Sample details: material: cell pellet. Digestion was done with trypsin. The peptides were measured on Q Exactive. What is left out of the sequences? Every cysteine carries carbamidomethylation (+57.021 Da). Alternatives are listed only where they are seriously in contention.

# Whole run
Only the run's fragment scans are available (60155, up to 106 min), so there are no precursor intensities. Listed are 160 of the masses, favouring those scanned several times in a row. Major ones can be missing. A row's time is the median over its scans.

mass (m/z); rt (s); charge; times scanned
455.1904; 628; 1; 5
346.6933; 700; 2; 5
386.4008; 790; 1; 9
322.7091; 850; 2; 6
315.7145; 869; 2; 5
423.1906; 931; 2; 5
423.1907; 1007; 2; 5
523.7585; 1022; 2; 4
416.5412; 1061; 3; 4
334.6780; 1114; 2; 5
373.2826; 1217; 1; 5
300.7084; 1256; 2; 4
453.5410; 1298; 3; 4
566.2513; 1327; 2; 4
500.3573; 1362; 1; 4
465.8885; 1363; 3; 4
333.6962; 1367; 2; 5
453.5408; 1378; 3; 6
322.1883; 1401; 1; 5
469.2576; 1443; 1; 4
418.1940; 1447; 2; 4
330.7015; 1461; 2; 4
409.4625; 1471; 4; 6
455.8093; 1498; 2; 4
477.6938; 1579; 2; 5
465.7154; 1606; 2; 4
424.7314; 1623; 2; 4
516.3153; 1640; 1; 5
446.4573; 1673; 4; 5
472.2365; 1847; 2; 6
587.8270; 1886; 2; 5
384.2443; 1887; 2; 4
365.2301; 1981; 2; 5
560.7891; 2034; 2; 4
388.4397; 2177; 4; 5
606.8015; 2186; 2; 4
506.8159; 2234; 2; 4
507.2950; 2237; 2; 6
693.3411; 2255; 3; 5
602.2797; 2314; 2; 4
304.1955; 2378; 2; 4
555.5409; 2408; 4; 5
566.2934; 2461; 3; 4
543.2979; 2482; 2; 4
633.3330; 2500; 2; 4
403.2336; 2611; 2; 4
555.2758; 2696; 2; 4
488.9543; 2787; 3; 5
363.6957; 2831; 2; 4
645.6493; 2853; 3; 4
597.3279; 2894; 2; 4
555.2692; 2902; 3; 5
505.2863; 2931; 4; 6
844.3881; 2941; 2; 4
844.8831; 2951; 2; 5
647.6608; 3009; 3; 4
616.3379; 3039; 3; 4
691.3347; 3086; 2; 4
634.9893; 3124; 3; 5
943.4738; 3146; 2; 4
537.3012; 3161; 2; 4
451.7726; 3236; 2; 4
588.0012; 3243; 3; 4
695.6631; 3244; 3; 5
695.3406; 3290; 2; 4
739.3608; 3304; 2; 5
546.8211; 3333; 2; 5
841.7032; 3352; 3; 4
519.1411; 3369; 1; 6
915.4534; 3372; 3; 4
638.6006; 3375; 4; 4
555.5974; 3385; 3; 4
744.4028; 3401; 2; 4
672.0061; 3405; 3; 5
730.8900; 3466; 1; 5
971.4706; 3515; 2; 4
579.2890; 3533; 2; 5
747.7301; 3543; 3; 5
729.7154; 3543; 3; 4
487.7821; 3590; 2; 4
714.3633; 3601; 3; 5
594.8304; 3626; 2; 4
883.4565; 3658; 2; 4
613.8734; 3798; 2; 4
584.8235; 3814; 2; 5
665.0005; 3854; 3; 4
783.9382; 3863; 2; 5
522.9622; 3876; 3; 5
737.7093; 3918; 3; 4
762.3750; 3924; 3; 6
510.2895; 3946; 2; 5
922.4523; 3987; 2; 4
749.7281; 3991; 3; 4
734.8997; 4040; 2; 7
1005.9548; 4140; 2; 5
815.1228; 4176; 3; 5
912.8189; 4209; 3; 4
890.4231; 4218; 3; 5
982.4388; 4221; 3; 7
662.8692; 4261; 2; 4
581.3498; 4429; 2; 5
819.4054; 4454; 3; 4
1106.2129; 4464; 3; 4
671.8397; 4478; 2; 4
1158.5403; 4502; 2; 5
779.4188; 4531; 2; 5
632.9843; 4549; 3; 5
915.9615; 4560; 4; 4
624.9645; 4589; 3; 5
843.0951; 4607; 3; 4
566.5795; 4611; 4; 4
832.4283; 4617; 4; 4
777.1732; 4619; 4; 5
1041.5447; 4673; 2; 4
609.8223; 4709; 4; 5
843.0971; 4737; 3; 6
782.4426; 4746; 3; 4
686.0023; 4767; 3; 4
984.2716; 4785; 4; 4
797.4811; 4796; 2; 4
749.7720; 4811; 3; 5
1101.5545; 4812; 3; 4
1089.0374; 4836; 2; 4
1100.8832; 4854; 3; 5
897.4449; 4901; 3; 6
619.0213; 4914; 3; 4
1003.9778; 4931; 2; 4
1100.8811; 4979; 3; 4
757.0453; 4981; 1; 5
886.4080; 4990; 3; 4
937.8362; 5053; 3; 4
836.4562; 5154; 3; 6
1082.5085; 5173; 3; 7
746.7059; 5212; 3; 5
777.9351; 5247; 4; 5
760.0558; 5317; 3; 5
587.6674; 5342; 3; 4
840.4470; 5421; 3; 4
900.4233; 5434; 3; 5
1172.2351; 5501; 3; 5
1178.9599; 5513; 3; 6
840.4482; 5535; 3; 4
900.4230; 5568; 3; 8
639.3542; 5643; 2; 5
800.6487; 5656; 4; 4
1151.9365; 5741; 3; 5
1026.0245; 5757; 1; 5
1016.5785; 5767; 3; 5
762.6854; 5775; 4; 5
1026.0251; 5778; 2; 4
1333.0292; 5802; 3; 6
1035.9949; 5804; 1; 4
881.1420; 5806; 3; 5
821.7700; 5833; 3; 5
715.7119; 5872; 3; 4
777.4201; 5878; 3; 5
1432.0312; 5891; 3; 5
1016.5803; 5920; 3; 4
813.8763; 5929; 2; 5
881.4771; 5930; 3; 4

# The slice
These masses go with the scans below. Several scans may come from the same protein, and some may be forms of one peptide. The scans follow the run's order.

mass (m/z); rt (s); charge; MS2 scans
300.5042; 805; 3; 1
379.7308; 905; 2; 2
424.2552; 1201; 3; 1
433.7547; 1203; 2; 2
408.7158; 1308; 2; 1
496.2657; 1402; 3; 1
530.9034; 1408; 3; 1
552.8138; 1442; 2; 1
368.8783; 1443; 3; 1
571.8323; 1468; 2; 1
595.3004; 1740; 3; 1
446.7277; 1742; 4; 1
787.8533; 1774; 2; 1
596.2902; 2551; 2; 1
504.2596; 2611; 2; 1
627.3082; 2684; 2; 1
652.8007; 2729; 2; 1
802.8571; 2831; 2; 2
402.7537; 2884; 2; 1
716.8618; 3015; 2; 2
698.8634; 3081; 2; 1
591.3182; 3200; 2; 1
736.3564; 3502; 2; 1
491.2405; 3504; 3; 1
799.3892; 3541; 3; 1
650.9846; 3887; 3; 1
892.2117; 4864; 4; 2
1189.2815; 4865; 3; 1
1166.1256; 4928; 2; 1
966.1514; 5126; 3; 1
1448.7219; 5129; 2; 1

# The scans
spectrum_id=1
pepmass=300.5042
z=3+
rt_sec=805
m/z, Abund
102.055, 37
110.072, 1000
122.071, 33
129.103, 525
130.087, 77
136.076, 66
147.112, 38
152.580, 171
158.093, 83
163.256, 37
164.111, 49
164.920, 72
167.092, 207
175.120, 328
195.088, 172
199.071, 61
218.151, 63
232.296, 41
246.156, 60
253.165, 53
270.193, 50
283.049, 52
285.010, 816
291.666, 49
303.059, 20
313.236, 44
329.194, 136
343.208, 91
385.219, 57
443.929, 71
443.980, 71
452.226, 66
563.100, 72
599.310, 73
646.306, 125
Peaks accounted for: no assignments
Putative IDs: no confident match

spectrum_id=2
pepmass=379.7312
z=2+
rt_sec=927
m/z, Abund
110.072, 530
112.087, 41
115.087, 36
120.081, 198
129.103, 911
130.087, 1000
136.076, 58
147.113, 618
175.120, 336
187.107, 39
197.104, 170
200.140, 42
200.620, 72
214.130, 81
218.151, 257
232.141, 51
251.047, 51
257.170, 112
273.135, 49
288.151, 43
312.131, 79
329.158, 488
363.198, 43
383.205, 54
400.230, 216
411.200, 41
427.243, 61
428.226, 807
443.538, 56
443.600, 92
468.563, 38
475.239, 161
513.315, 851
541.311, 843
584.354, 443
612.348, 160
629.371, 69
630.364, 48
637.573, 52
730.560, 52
Peaks accounted for:
147.11	y1 +K
218.15	y2 +A
214.13	b2 +GR
329.16	b3 +D
428.23	b4 +V
541.31	b5 +L
612.35	b6 +A
129.10	y1-H2O
130.09	y1-NH3
200.14	y2-H2O
197.10	b2-NH3
312.13	b3-NH3
411.20	b4-NH3
400.23	a4
513.32	a5
584.35	a6
112.09	imm R-NH3
Putative IDs:
1. GRDVLAK: high

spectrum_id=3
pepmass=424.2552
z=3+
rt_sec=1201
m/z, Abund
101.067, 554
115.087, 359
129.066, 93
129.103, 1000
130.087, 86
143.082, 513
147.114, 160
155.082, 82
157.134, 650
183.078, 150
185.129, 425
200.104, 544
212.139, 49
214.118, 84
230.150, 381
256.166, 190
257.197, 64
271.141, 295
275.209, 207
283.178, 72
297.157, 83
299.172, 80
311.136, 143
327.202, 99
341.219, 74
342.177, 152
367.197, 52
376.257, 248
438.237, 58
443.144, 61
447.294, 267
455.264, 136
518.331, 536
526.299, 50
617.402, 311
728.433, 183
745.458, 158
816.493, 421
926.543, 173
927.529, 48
Peaks accounted for:
147.11	y1 +K
275.21	y2 +K
376.26	y3 +T
447.29	y4 +A
518.33	y5 +A
617.40	y6 +V
745.46	y7 +Q
816.49	y8 +A
185.13	b2 +LA
256.17	b3 +A
327.20	b4 +A
455.26	b5 +Q
526.30	b6 +A
129.10	y1-H2O
130.09	y1-NH3
257.20	y2-H2O
728.43	y7-NH3
926.54	y9-H2O
927.53	y9-NH3
438.24	b5-NH3
157.13	a2
115.09	int AA-CO
143.08	int AA
200.10	int AQ
212.14	int TK-H2O
214.12	int AAA
230.15	int TK
271.14	int AAQ
299.17	int AQV
342.18	int AAAQ
Putative IDs:
1. LAAAQAQVAATKK: very high

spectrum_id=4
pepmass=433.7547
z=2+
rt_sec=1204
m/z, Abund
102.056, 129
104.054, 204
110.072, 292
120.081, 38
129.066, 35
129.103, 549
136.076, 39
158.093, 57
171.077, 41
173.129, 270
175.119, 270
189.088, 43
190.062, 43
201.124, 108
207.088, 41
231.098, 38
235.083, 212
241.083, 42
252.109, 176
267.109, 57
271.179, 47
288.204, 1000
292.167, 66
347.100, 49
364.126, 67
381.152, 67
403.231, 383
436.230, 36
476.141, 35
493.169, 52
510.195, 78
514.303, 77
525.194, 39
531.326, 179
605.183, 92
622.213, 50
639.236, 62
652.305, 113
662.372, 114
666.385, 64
Peaks accounted for:
666.39	y5
201.12	b2 +SL
129.10	y1-H2O
173.13	a2
102.06	imm E
136.08	imm Y
Putative IDs:
1. SLEVYKK: low

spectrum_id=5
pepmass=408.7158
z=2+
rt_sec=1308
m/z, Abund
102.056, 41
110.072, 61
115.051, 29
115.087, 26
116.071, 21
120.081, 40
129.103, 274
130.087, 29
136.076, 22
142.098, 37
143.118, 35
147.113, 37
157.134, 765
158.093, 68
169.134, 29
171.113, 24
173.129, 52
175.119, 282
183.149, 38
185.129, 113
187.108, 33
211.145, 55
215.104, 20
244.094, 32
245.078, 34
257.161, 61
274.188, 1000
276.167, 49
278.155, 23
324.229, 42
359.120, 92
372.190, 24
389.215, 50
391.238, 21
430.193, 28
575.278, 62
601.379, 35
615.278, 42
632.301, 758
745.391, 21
Peaks accounted for:
175.12	y1 +R
274.19	y2 +V
389.22	y3 +D
575.28	y5 +GE
632.30	y6 +G
745.39	y7 +L
185.13	b2 +AL
158.09	y1-NH3
257.16	y2-NH3
372.19	y3-NH3
615.28	y6-NH3
157.13	a2
115.05	int GG
143.12	int LG-CO
171.11	int LG
187.11	int DV-CO
215.10	int DV
244.09	int GGE
245.08	int ED
359.12	int GGED
102.06	imm E
Putative IDs:
1. ALGGEDVR: very high

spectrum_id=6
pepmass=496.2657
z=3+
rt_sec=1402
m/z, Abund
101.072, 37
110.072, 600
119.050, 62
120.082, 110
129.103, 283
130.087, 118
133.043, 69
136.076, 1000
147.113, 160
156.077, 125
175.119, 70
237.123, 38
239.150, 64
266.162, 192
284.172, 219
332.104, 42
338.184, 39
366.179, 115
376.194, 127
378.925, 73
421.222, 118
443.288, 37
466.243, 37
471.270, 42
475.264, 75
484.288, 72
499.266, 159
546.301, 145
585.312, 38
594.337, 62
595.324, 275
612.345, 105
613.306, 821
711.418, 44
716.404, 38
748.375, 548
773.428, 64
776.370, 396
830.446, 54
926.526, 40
Peaks accounted for:
147.11	y1 +K
284.17	y2 +H
484.29	y4 +SL
612.35	y5 +Q
711.42	y6 +V
499.27	b4
613.31	b5 +N
776.37	b6 +Y
129.10	y1-H2O
130.09	y1-NH3
266.16	y2-H2O
594.34	y5-H2O
595.32	y5-NH3
239.15	b2-NH3
471.27	a4
585.31	a5
748.38	a6
338.18	int SLH
466.24	int QSLH
101.07	imm Q
110.07	imm H
136.08	imm Y
Putative IDs:
1. VRNENYVQSLHK: very high

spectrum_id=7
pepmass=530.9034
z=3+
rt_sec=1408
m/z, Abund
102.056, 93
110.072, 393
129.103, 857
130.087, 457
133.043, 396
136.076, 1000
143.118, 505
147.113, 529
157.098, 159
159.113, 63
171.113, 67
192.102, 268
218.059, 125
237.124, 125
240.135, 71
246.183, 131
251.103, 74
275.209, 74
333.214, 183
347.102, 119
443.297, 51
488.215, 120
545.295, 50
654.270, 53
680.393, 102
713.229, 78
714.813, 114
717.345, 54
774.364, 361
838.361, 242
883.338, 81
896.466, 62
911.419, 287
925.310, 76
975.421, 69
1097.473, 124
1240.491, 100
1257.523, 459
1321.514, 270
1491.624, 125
Peaks accounted for:
147.11	y1 +K
246.18	y2 +V
333.21	y3 +S
838.36	y8
975.42	y9 +H
488.22	y9++
1321.51	y12 +CGE
1491.62	y14 +GI
157.10	b2 +VG
130.09	y1-NH3
545.30	y5-CH4SO
717.35	y7-CH4SO
774.36	y8-CH4SO
911.42	y9-CH4SO
1257.52	y12-CH4SO
129.10	a2
143.12	int GI-CO
171.11	int GI
218.06	int CG
347.10	int CGE
102.06	imm E
110.07	imm H
133.04	imm C(cam)
Putative IDs:
1. VGICGEHGGDM[+15.9949]ESVK: very high

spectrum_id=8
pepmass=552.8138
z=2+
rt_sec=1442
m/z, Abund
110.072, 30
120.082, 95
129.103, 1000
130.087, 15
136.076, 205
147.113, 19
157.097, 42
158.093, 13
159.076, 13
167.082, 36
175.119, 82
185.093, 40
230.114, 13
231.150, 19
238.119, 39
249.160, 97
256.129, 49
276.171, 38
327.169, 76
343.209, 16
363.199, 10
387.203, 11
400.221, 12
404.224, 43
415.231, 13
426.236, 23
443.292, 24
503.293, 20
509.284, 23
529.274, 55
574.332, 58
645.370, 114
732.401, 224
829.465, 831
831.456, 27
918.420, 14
Peaks accounted for:
175.12	y1 +R
404.22	y4 +ASA
503.29	y5 +V
574.33	y6 +A
645.37	y7 +A
732.40	y8 +S
415.23	y9++ +P
276.17	b2 +FK
158.09	y1-NH3
387.20	y4-NH3
157.10	int PS-CO
159.08	int SA
167.08	int PS-H2O
185.09	int PS
230.11	int SAA
238.12	int PSA-H2O
256.13	int PSA
327.17	int PSAA
426.24	int PSAAV
120.08	imm F
Putative IDs:
1. FKPSAAVASAR: very high

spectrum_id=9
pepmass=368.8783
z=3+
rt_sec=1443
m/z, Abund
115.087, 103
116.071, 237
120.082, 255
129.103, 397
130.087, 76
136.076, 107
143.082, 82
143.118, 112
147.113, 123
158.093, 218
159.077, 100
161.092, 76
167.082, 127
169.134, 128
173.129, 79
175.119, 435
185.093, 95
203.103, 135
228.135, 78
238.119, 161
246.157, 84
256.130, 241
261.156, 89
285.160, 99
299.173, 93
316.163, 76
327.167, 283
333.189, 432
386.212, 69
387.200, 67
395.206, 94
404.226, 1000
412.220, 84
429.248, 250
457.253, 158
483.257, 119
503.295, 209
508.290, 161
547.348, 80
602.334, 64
The same neutral mass as scan 8, at another charge and at about the same time. Shared peaks include that scan's y1, y4 and y5.
Peaks accounted for:
175.12	y1 +R
246.16	y2 +A
333.19	y3 +S
404.23	y4 +A
503.30	y5 +V
602.33	b6
158.09	y1-NH3
316.16	y3-NH3
386.21	y4-H2O
387.20	y4-NH3
115.09	int AA-CO
143.08	int AA
159.08	int SA
167.08	int PS-H2O
185.09	int PS
238.12	int PSA-H2O
256.13	int PSA
327.17	int PSAA
120.08	imm F
Putative IDs:
1. FKPSAAVASAR: very high

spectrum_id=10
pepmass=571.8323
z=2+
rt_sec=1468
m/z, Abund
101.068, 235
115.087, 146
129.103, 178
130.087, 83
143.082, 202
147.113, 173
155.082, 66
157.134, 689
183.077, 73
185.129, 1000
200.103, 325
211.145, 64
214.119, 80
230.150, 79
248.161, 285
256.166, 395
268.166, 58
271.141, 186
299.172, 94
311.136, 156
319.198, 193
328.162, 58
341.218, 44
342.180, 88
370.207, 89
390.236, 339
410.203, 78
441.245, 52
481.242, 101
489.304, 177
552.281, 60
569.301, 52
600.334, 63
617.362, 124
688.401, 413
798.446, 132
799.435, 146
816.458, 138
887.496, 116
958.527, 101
Against scan 3, this peptide measures about 128.09 Da lighter. The peaks in common include that scan's b2, b3 and y1. Shifted by that mass: scan 3's y3 to 248.16 (y2 here), y4 to 319.20 (y3 here), y5 to 390.24 (y4 here), y6 to 489.30 (y5 here), y7 to 617.36 (y6 here).
Peaks accounted for:
147.11	y1 +K
248.16	y2 +T
319.20	y3 +A
390.24	y4 +A
489.30	y5 +V
617.36	y6 +Q
688.40	y7 +A
816.46	y8 +Q
887.50	y9 +A
958.53	y10 +A
185.13	b2 +LA
256.17	b3 +A
129.10	y1-H2O
130.09	y1-NH3
230.15	y2-H2O
600.33	y6-NH3
798.45	y8-H2O
799.44	y8-NH3
157.13	a2
115.09	int AA-CO
143.08	int AA
200.10	int AQ
214.12	int AAA
271.14	int AAQ
299.17	int AQV
328.16	int QAQ
342.18	int AAAQ
370.21	int AQVA
Putative IDs:
1. LAAAQAQVAATK: very high

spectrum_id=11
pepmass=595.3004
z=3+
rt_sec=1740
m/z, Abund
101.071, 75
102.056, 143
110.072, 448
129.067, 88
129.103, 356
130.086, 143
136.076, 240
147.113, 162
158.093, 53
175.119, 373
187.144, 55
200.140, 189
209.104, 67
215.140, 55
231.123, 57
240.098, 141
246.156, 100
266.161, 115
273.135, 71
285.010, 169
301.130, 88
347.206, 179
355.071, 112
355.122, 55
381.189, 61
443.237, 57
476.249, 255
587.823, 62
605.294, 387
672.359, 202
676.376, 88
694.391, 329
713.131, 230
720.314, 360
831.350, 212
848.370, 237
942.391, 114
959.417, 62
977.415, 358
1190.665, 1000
Peaks accounted for:
175.12	y1 +R
246.16	y2 +A
347.21	y3 +T
476.25	y4 +E
605.29	y5 +E
720.31	y6 +D
848.37	y7 +Q
977.42	y8 +E
266.16	b2 +KH
381.19	b3 +D
694.39	b6 +VTI
158.09	y1-NH3
831.35	y7-NH3
959.42	y8-H2O
676.38	b6-H2O
187.14	int TI-CO
215.14	int TI
101.07	imm Q
102.06	imm E
110.07	imm H
Putative IDs:
1. KHDVTIIEQDEETAR: very high

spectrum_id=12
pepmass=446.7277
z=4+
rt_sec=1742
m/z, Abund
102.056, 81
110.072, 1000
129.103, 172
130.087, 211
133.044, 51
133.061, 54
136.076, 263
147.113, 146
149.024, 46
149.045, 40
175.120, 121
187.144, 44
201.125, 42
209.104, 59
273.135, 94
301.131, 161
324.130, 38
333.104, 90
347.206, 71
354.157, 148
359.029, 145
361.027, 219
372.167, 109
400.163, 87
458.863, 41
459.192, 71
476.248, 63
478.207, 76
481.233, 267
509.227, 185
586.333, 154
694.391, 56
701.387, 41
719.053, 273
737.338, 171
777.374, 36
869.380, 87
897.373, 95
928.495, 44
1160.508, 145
The same neutral mass as scan 11, at another charge and at about the same time. Recurring here: that scan's b6, y1, y3 and y4.
Peaks accounted for:
175.12	y1 +R
347.21	y3 +TA
476.25	y4 +E
694.39	b6
102.06	imm E
110.07	imm H
Putative IDs:
1. KHDVTIIEQDEETAR: high
Likely co-fragmented peptide: HYAHIDCPGHADYVK/4 at m/z 446.46, with y1 147.11, b2 301.13, b3 372.17, b4 509.23, b6 737.34, b7 897.37

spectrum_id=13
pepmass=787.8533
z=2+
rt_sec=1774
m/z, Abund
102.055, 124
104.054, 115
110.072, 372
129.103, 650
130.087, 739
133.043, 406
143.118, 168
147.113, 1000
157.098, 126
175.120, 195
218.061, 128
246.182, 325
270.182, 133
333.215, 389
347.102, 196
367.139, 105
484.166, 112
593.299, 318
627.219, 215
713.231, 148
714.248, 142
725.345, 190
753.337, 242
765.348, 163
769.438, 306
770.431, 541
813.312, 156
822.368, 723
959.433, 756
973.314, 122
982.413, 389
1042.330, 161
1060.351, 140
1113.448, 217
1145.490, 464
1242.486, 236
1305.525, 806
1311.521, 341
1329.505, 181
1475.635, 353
Against scan 7, this peptide measures about 16.00 Da lighter. Shared peaks include scan 7's b2, y1, y2 and y3. Moved by the same mass: scan 7's y8 to 822.37, y9 to 959.43, y12 to 1305.53, y14 to 1475.64.
Peaks accounted for:
147.11	y1 +K
246.18	y2 +V
333.22	y3 +S
593.30	y5 +ME
765.35	y7 +GD
822.37	y8 +G
959.43	y9 +H
1145.49	y11 +GE
1305.53	y12 +C
1475.64	y14 +GI
157.10	b2 +VG
270.18	b3 +I
753.34	b7
982.41	b10 +GGD
1113.45	b11 +M
1242.49	b12 +E
130.09	y1-NH3
1311.52	b13-H2O
129.10	a2
725.35	a7
218.06	int CG
347.10	int CGE
367.14	int HGGD
484.17	int CGEH
102.06	imm E
104.05	imm M
110.07	imm H
133.04	imm C(cam)
Putative IDs:
1. VGICGEHGGDMESVK: very high

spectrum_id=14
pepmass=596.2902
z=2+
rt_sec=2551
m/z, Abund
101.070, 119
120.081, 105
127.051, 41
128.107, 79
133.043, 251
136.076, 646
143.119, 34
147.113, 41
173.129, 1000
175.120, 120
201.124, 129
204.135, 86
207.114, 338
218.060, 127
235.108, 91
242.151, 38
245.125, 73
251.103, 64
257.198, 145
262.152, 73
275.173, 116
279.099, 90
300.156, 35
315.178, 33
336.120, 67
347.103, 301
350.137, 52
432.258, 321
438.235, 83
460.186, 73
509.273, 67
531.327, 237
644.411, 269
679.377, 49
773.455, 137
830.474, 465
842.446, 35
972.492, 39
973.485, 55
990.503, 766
Peaks accounted for:
147.11	y1 +K
204.14	y2 +G
275.17	y3 +A
438.24	y4 +Y
509.27	y5 +A
679.38	y7 +GI
842.45	y8 +Y
235.11	b2 +AY
350.14	b3 +D
207.11	a2
242.15	int GIA
336.12	int DYG
136.08	imm Y
Putative IDs:
1. AYDYGIAYAGK: very high
Likely co-fragmented peptide: TVCGELVGISR/2 at m/z 595.82, with y1 175.12, b2 201.12, y2 262.15, y4 432.26, y5 531.33, y6 644.41, y7 773.46, y8 830.47, y9 990.50

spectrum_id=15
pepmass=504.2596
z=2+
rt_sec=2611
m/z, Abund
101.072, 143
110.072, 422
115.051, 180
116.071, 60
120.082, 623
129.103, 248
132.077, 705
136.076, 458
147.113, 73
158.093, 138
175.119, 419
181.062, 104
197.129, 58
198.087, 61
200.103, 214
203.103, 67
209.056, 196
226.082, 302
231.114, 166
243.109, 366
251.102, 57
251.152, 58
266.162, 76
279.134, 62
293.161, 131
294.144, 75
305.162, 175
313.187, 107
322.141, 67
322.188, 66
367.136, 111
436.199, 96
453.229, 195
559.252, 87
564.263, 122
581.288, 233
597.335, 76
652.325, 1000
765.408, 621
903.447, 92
Peaks accounted for:
175.12	y1 +R
322.19	y2 +F
453.23	y3 +M
581.29	y4 +Q
652.33	y5 +A
765.41	y6 +I
243.11	b2 +NQ
158.09	y1-NH3
305.16	y2-NH3
436.20	y3-NH3
564.26	y4-NH3
226.08	b2-NH3
200.10	int AQ
313.19	int QIA
101.07	imm Q
120.08	imm F
Putative IDs:
1. NQIAQMFR: very high

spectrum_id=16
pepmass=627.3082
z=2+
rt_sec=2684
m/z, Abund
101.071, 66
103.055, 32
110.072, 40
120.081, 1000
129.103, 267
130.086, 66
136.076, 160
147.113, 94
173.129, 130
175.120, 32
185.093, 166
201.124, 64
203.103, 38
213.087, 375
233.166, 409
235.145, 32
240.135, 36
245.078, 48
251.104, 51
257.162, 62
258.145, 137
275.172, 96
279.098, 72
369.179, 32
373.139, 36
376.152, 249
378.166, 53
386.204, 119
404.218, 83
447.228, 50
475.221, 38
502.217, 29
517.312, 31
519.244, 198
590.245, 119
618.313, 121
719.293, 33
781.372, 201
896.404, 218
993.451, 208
Peaks accounted for:
147.11	y1 +K
275.17	y2 +Q
404.22	y3 +E
519.24	y4 +D
618.31	y5 +V
781.37	y6 +Y
896.40	y7 +D
993.45	y8 +P
129.10	y1-H2O
130.09	y1-NH3
257.16	y2-H2O
258.15	y2-NH3
386.20	y3-H2O
502.22	y4-NH3
233.17	a2
185.09	int PD-CO
213.09	int PD
245.08	int DE
251.10	int DY-CO
279.10	int DY
373.14	int DEQ
376.15	int PDY
378.17	int DYV
475.22	int PDYV
590.25	int PDYVD
719.29	int PDYVDE
101.07	imm Q
120.08	imm F
136.08	imm Y
Putative IDs:
1. FLPDYVDEQK: very high

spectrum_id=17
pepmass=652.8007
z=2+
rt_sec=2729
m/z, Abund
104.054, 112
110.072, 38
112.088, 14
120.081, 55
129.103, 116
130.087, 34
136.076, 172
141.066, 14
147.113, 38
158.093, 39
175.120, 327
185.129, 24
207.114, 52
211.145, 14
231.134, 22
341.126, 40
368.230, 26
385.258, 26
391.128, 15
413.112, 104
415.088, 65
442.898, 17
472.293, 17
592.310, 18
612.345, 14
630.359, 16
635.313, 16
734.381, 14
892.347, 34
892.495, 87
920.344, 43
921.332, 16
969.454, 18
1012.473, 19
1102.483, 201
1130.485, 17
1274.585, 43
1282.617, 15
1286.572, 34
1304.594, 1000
Peaks accounted for:
175.12	y1 +R
385.26	y3 +PL
472.29	y4 +S
630.36	y6 +SA
892.50	y8 +YV
413.11	b4
920.34	b9
1130.49	b11 +PL
158.09	y1-NH3
368.23	y3-NH3
612.35	y6-H2O
1012.47	y9-NH3
892.35	a9
1102.48	a11
1304.59	prec
104.05	imm M
112.09	imm R-NH3
136.08	imm Y
Putative IDs:
1. SGMDYVSASPLR, carrying a sodium ion in place of a proton (+21.982 Da) at an undetermined site: low

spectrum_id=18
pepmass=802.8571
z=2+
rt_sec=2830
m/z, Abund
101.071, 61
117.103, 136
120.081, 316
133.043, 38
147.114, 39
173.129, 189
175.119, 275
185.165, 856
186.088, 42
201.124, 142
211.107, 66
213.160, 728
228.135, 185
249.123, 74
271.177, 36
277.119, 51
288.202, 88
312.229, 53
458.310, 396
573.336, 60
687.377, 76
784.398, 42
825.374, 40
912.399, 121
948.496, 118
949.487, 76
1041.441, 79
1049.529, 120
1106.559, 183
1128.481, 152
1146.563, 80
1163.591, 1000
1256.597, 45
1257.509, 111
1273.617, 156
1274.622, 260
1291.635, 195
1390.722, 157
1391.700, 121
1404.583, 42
Peaks accounted for:
175.12	y1 +R
825.37	y7
912.40	y8 +S
1041.44	y9 +E
1128.48	y10 +S
1257.51	y11 +E
1404.58	y12 +F
201.12	b2 +SI
173.13	a2
120.08	imm F
133.04	imm C(cam)
Putative IDs:
1. SIFESESSCAFANR: very high
Likely co-fragmented peptide: VIVQGGTFNNDAVLR/2 at m/z 801.94, with b2 213.16, y2 288.20, b3 312.23, y4 458.31, y5 573.34, y6 687.38, y8 948.50, y10 1106.56, y12 1291.64

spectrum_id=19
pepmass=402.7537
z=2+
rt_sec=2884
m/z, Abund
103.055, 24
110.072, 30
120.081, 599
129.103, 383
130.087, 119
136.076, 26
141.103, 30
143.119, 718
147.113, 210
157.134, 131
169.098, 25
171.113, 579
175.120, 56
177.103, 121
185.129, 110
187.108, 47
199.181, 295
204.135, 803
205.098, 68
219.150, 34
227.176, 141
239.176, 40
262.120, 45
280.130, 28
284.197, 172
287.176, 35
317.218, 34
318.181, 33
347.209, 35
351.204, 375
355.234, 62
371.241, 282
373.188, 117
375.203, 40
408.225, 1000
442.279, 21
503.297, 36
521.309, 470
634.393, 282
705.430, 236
Peaks accounted for:
147.11	y1 +K
204.14	y2 +G
351.20	y3 +F
408.23	y4 +G
521.31	y5 +I
634.39	y6 +L
705.43	y7 +A
171.11	b2 +VA
284.20	b3 +L
129.10	y1-H2O
130.09	y1-NH3
187.11	y2-NH3
143.12	a2
157.13	int AL-CO
177.10	int GF-CO
185.13	int AL
199.18	int LI-CO
205.10	int GF
227.18	int LI
262.12	int GFG
318.18	int IGF
355.23	int ALIG
375.20	int IGFG
120.08	imm F
Putative IDs:
1. VALIGFGK: very high

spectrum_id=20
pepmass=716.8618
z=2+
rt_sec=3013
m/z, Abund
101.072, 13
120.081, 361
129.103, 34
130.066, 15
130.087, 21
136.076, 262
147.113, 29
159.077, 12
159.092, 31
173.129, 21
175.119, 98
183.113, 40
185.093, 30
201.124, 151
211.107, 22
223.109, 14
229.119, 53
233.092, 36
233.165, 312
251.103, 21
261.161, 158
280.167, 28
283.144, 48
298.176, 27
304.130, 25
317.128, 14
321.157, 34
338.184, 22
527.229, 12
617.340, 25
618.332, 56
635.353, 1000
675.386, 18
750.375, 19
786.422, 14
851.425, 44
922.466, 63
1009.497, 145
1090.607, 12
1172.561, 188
Peaks accounted for:
175.12	y1 +R
338.18	y2 +Y
635.35	y5 +PSI
750.38	y6 +D
851.43	y7 +T
922.47	y8 +A
1009.50	y9 +S
1172.56	y10 +Y
261.16	b2 +IF
321.16	y2-NH3
617.34	y5-H2O
618.33	y5-NH3
233.17	a2
159.08	int SA
173.13	int SI-CO
183.11	int SI-H2O
185.09	int PS
201.12	int SI
223.11	int YS-CO
233.09	int YS-H2O
251.10	int YS
280.17	int PSI-H2O
298.18	int PSI
120.08	imm F
136.08	imm Y
Putative IDs:
1. IFYSATDPSIYR: very high

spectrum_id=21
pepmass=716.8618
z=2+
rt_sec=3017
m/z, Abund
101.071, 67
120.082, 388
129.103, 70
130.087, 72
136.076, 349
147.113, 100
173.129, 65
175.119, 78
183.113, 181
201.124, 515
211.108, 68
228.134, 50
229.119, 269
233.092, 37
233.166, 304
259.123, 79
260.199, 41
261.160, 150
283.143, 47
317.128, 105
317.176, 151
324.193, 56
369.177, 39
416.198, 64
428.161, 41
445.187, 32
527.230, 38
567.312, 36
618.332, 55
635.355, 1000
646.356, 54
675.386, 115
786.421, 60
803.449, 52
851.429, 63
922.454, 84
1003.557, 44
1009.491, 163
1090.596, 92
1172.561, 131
Same precursor as scan 20 and at about the same time. Shared peaks include scan 20's b2, y1, y5, y7, y8, y9 and y10.
Peaks accounted for:
175.12	y1 +R
635.36	y5
851.43	y7 +TD
922.45	y8 +A
1009.49	y9 +S
1172.56	y10 +Y
261.16	b2 +IF
618.33	y5-NH3
233.17	a2
173.13	int SI-CO
183.11	int SI-H2O
201.12	int SI
120.08	imm F
136.08	imm Y
Putative IDs:
1. IFYSATDPSIYR: very high
Likely co-fragmented peptide: EVLSTVQGMQVIK/2 at m/z 716.40, with y1 147.11, b2 229.12, y2 260.20, y6 675.39, y7 803.45, y9 1003.56, y10 1090.60

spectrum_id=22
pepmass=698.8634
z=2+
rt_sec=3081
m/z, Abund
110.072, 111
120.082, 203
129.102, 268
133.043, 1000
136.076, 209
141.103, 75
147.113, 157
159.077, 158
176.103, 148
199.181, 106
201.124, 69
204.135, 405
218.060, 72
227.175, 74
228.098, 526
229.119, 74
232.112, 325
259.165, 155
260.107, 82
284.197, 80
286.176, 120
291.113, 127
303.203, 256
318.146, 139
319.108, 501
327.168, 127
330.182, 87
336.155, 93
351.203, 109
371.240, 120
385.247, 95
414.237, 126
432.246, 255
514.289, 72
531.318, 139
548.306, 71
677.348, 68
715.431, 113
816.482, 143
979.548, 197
Peaks accounted for:
147.11	y1 +K
204.14	y2 +G
303.20	y3 +V
432.25	y4 +E
531.32	y5 +V
715.43	y7 +AL
816.48	y8 +T
979.55	y9 +Y
159.08	b2 +TG
319.11	b3 +C
129.10	y1-H2O
286.18	y3-NH3
414.24	y4-H2O
514.29	y5-NH3
291.11	a3
201.12	int VE-CO
218.06	int GC
229.12	int VE
232.11	int CV-CO
260.11	int CV
284.20	int ALV
318.15	int YTA-H2O
336.16	int YTA
385.25	int TALV
133.04	imm C(cam)
136.08	imm Y
Putative IDs:
1. TGCVYTALVEVGK: very high

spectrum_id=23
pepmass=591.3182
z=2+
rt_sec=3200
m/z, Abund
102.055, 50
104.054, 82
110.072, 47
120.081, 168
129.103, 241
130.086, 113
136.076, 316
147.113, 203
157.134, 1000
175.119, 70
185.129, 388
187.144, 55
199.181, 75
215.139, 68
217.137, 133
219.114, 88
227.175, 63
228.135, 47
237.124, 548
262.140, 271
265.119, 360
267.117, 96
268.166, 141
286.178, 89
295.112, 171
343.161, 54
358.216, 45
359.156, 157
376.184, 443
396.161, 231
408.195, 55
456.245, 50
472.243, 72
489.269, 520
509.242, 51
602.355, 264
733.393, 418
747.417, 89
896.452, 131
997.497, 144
Peaks accounted for:
147.11	y1 +K
262.14	y2 +D
376.18	y3 +N
489.27	y4 +L
602.36	y5 +L
733.39	y6 +M
896.45	y7 +Y
997.50	y8 +T
185.13	b2 +AL
286.18	b3 +T
129.10	y1-H2O
130.09	y1-NH3
359.16	y3-NH3
472.24	y4-NH3
268.17	b3-H2O
157.13	a2
187.14	int LT-CO
199.18	int LL-CO
215.14	int LT
227.18	int LL
228.14	int LN
237.12	int TY-CO
265.12	int TY
267.12	int YM-CO
295.11	int YM
343.16	int LND
358.22	int MLL
396.16	int TYM
408.20	int YML
456.25	int LLND
509.24	int LTYM
104.05	imm M
136.08	imm Y
Putative IDs:
1. ALTYMLLNDK: very high

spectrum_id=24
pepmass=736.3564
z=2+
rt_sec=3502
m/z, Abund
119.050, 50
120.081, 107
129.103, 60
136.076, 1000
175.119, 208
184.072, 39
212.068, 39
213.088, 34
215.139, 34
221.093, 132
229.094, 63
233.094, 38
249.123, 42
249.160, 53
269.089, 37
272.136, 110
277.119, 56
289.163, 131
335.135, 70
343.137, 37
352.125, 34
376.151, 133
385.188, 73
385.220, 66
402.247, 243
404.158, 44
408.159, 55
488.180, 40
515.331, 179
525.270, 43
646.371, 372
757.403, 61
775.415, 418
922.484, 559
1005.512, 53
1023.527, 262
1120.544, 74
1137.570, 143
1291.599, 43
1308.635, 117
Peaks accounted for:
175.12	y1 +R
289.16	y2 +N
402.25	y3 +L
515.33	y4 +I
646.37	y5 +M
775.42	y6 +E
922.48	y7 +F
1023.53	y8 +T
1137.57	y9 +N
1308.64	y11 +GN
221.09	b2 +YG
335.14	b3 +N
272.14	y2-NH3
385.22	y3-NH3
757.40	y6-H2O
1005.51	y8-H2O
1120.54	y9-NH3
229.09	int NN
249.12	int TF
277.12	int FE
408.16	int FEM
120.08	imm F
136.08	imm Y
Putative IDs:
1. YGNNTFEMILNR: very high

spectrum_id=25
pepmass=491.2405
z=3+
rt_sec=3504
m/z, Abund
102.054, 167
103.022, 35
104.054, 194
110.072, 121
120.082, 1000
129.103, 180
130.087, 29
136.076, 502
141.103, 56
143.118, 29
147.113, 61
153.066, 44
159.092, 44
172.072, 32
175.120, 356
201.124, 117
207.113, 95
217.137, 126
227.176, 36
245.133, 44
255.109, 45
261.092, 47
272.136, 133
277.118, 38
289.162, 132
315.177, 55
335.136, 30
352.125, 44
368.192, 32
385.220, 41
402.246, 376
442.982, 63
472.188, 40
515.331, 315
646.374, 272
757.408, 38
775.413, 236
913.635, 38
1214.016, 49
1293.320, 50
Same neutral mass as scan 24, in a different charge state and at about the same time. Recurring here: that scan's b3, y1, y2, y3, y4, y5 and y6.
Peaks accounted for:
175.12	y1 +R
289.16	y2 +N
402.25	y3 +L
515.33	y4 +I
646.37	y5 +M
775.41	y6 +E
335.14	b3 +YGN
272.14	y2-NH3
385.22	y3-NH3
315.18	y5-NH3++
757.41	y6-H2O
172.07	int GN
217.14	int MI-CO
227.18	int IL
245.13	int MI
261.09	int EM
277.12	int FE
102.05	imm E
104.05	imm M
120.08	imm F
136.08	imm Y
Putative IDs:
1. YGNNTFEMILNR: very high

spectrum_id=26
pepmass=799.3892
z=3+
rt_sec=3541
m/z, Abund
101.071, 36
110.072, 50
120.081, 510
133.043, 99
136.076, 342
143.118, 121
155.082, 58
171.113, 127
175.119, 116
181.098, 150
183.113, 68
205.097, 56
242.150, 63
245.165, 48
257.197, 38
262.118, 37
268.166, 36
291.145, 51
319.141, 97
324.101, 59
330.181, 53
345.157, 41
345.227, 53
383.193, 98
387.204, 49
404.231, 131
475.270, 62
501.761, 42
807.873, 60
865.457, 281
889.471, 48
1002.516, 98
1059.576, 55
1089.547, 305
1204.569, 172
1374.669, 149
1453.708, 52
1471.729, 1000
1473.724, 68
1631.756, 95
Peaks accounted for:
175.12	y1 +R
345.23	y3 +GI
865.46	y8
1002.52	y9 +H
501.76	y9++
1089.55	y10 +S
1204.57	y11 +D
1374.67	y13 +GL
1471.73	y14 +P
1631.76	y15 +C
262.12	b3 +GGF
319.14	b4 +G
1453.71	y14-H2O
807.87	y15-NH3++
291.15	a4
143.12	int GL-CO
155.08	int PG
171.11	int GL
205.10	int GF
242.15	int GLA
268.17	int PGL
324.10	int YC
383.19	int PGLD
110.07	imm H
120.08	imm F
133.04	imm C(cam)
136.08	imm Y
Putative IDs:
1. GGFGLAVYCPGLDSHGNSYVGIR: very high

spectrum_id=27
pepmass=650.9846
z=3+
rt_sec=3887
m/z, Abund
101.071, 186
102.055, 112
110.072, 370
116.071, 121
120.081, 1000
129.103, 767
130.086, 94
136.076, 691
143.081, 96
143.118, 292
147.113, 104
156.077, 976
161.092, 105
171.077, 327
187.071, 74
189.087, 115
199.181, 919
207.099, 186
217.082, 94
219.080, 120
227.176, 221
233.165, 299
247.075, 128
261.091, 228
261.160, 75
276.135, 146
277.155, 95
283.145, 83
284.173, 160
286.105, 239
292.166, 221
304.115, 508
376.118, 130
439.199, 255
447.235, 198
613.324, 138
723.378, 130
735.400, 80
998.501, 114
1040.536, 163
Peaks accounted for:
156.08	y1 +H
284.17	y2 +K
447.24	y3 +Y
723.38	y5 +YL
998.50	y7 +FQ
227.18	b2 +IL
199.18	a2
161.09	int ST-CO
171.08	int ST-H2O
189.09	int ST
217.08	int TD
219.08	int DM-CO
247.08	int DM
261.09	int ME
276.14	int FQ
277.16	int YL
286.11	int STD-H2O
292.17	int YK
304.12	int STD
376.12	int DME
439.20	int YFQ
101.07	imm Q
102.06	imm E
110.07	imm H
120.08	imm F
136.08	imm Y
Putative IDs:
1. ILSTDMEYFQYLYKH: high

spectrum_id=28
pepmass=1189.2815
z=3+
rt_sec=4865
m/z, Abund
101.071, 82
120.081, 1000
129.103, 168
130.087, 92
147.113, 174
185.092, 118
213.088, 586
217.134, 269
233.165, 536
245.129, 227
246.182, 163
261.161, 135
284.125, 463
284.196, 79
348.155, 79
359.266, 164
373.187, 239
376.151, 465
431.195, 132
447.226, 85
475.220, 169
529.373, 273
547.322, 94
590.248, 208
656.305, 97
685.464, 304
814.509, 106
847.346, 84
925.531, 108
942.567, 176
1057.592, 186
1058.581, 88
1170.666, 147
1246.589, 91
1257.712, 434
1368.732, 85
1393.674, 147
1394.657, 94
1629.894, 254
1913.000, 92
Peaks accounted for:
147.11	y1 +K
246.18	y2 +V
359.27	y3 +L
529.37	y5 +GL
685.46	y7 +GV
814.51	y8 +E
942.57	y9 +Q
1057.59	y10 +D
1170.67	y11 +L
1257.71	y12 +S
1629.89	y15 +PFQ
1913.00	y18 +PAD
261.16	b2 +FL
1393.67	b12
129.10	y1-H2O
130.09	y1-NH3
925.53	y9-NH3
1368.73	y13-NH3
233.17	a2
185.09	int PD-CO
213.09	int PD
217.13	int FP-CO
245.13	int FP
284.13	int PAD
284.20	int GLL
373.19	int PFQ
376.15	int PDY
431.20	int FPAD
475.22	int PDYV
590.25	int PDYVD
656.31	int PADPFQ
101.07	imm Q
120.08	imm F
Putative IDs:
1. FLPDYVDEQKTGIFPADPFQSLDQEGVGLLVK: high

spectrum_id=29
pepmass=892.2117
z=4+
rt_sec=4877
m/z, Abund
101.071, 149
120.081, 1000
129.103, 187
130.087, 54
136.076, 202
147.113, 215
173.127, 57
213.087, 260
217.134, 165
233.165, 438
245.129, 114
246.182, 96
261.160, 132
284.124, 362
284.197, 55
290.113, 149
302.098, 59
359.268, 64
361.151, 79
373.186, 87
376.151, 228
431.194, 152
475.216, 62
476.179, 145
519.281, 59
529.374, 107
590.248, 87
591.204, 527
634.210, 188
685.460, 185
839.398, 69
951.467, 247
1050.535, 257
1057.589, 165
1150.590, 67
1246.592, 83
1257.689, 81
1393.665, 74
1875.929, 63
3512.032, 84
The same neutral mass as scan 28, at another charge and at about the same time. The peaks in common include scan 28's b2, b12, y1, y2, y3, y5, y7 and y10.
Peaks accounted for:
147.11	y1 +K
246.18	y2 +V
359.27	y3 +L
529.37	y5 +GL
685.46	y7 +GV
1057.59	y10 +DQE
261.16	b2 +FL
1393.67	b12
129.10	y1-H2O
130.09	y1-NH3
1246.59	b22-NH3++
233.17	a2
213.09	int PD
217.13	int FP-CO
245.13	int FP
284.12	int PAD
284.20	int GLL
373.19	int PFQ
376.15	int PDY
431.19	int FPAD
475.22	int PDYV
590.25	int PDYVD
101.07	imm Q
120.08	imm F
136.08	imm Y
Putative IDs:
1. FLPDYVDEQKTGIFPADPFQSLDQEGVGLLVK: high

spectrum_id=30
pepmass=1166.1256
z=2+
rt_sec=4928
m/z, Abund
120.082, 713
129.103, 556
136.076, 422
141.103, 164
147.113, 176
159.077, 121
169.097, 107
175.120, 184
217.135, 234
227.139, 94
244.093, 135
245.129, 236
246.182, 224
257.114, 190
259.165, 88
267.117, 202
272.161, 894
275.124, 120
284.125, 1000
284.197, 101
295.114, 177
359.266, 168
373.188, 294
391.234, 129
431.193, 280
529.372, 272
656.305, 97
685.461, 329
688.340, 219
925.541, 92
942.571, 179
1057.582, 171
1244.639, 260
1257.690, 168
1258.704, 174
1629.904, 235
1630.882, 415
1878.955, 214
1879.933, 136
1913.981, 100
Relative to scan 29, the neutral mass is about 1234.58 Da lighter. Recurring here: that scan's y1, y2, y3, y5, y7 and y10.
Peaks accounted for:
147.11	y1 +K
246.18	y2 +V
359.27	y3 +L
529.37	y5 +GL
685.46	y7 +GV
942.57	y9 +QE
1057.58	y10 +D
1629.90	y15
159.08	b2 +TG
272.16	b3 +I
129.10	y1-H2O
925.54	y9-NH3
284.13	int PAD
284.20	int GLL
373.19	int PFQ
431.19	int FPAD
656.31	int PADPFQ
120.08	imm F
Putative IDs:
1. TGIFPADPFQSLDQEGVGLLVK: high

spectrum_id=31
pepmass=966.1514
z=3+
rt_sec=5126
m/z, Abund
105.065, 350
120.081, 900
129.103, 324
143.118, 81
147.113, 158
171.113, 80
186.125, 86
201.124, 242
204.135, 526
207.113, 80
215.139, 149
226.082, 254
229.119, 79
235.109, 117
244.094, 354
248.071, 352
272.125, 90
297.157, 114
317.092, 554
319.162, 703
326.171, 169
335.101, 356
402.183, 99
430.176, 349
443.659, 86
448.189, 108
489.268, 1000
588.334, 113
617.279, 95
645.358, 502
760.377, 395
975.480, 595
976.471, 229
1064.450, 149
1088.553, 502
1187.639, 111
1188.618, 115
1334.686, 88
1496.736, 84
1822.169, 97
Peaks accounted for:
147.11	y1 +K
204.14	y2 +G
319.16	y3 +D
489.27	y5 +GI
588.33	y6 +V
645.36	y7 +G
760.38	y8 +D
975.48	y10 +SQ
1088.55	y11 +L
1187.64	y12 +V
1334.69	y13 +F
248.07	b2 +SC
335.10	b3 +S
448.19	b4 +I
1064.45	b10
129.10	y1-H2O
186.13	y2-H2O
317.09	b3-H2O
430.18	b4-H2O
143.12	int GI-CO
171.11	int GI
201.12	int SI
207.11	int SF-CO
215.14	int LT
229.12	int DL
235.11	int SF
244.09	int QD
272.13	int DGV
120.08	imm F
Putative IDs:
1. SCSILTDTADLANLSFVLSQDGVGIDGK: very high

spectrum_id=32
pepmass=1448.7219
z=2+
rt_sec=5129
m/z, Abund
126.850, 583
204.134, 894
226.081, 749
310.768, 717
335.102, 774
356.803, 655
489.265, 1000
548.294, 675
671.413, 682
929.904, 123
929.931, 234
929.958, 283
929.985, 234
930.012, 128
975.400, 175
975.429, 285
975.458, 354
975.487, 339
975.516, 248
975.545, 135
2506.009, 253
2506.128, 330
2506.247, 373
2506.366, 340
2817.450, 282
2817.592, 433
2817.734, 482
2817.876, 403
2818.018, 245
Same neutral mass as scan 31, in a different charge state and at about the same time. Recurring here: scan 31's b3, y2, y5 and y10.
Peaks accounted for:
204.13	y2 +GK
489.27	y5 +GID
975.49	y10
335.10	b3 +SCS
Putative IDs:
1. SCSILTDTADLANLSFVLSQDGVGIDGK: low

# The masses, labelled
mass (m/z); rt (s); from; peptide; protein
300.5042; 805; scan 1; no label; -
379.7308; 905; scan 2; GRDVLAK; hflC
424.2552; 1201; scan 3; LAAAQAQVAATKK; ppdK
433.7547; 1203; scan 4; SLEVYKK (uncertain); hflC, if the peptide is right
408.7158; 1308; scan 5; ALGGEDVR; AHSG of Bos taurus, a contaminant
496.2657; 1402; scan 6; VRNENYVQSLHK; trkA
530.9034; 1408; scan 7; VGICGEHGGDM[+15.9949]ESVK; ppdK
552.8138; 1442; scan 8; FKPSAAVASAR; Flavodoxin family protein (A0AAE6IWA3)
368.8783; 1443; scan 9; FKPSAAVASAR; Flavodoxin family protein (A0AAE6IWA3)
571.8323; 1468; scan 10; LAAAQAQVAATK; ppdK
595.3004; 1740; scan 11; KHDVTIIEQDEETAR; trkA
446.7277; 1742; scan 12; KHDVTIIEQDEETAR; trkA
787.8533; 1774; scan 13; VGICGEHGGDMESVK; ppdK
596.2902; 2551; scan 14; AYDYGIAYAGK; glsA
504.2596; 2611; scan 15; NQIAQMFR; hflC
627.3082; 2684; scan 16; FLPDYVDEQK; ppdK
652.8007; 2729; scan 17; SGMDYVSASPLR + a sodium ion in place of a proton (+21.982 Da) (site open) (only a guess); ppdK, if the peptide is right
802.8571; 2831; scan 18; SIFESESSCAFANR; glsA
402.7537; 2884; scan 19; VALIGFGK; trkA
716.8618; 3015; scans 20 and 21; IFYSATDPSIYR; Flavodoxin family protein (A0AAE6IWA3)
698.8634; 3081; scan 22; TGCVYTALVEVGK; Flavodoxin family protein (A0AAE6IWA3)
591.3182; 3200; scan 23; ALTYMLLNDK; glsA
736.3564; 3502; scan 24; YGNNTFEMILNR; glsA
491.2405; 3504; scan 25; YGNNTFEMILNR; glsA
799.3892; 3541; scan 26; GGFGLAVYCPGLDSHGNSYVGIR; glsA
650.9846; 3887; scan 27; ILSTDMEYFQYLYKH; hflC
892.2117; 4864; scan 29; FLPDYVDEQKTGIFPADPFQSLDQEGVGLLVK; ppdK
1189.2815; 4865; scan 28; FLPDYVDEQKTGIFPADPFQSLDQEGVGLLVK; ppdK
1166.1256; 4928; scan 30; TGIFPADPFQSLDQEGVGLLVK; ppdK
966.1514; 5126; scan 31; SCSILTDTADLANLSFVLSQDGVGIDGK; glsA
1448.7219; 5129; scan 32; SCSILTDTADLANLSFVLSQDGVGIDGK (uncertain); glsA, if the peptide is right

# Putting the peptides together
- Scans 2, 15 and 27: 3 peptides of Protein HflC (hflC, A0AAE6M656, Treponema phagedenis). These scans cover residues 192-198, 242-249 and 323-337 of its 337 residues. Scan 4 may belong here too.
- Scans 3, 7, 10, 13, 16, 28, 29 and 30: 6 peptides of Pyruvate, phosphate dikinase (ppdK, A0A0B7GVS2, Treponema phagedenis). These scans cover residues 802-833, 848-862 and 884-896 of its 896 residues. Scan 17 may belong here too.
- Scans 6, 11, 12 and 19: 3 peptides of Trk system potassium uptake protein TrkA (trkA, A0A0B7GYY9, Treponema phagedenis). These scans cover residues 23-37, 99-110 and 233-240 of its 466 residues.
- Scans 8, 9, 20, 21 and 22: 3 peptides of Flavodoxin family protein (FUT82_14770, A0AAE6IWA3, Treponema phagedenis). These scans cover residues 13-25 and 101-123 of its 207 residues.
- Scans 14, 18, 23, 24, 25, 26 and 31: 6 peptides of Glutaminase (glsA, A0AAE6IWG0, Treponema phagedenis). These scans cover residues 10-20, 129-140, 155-178, 196-223 and 272-294 of its 308 residues. Scan 32 may belong here too.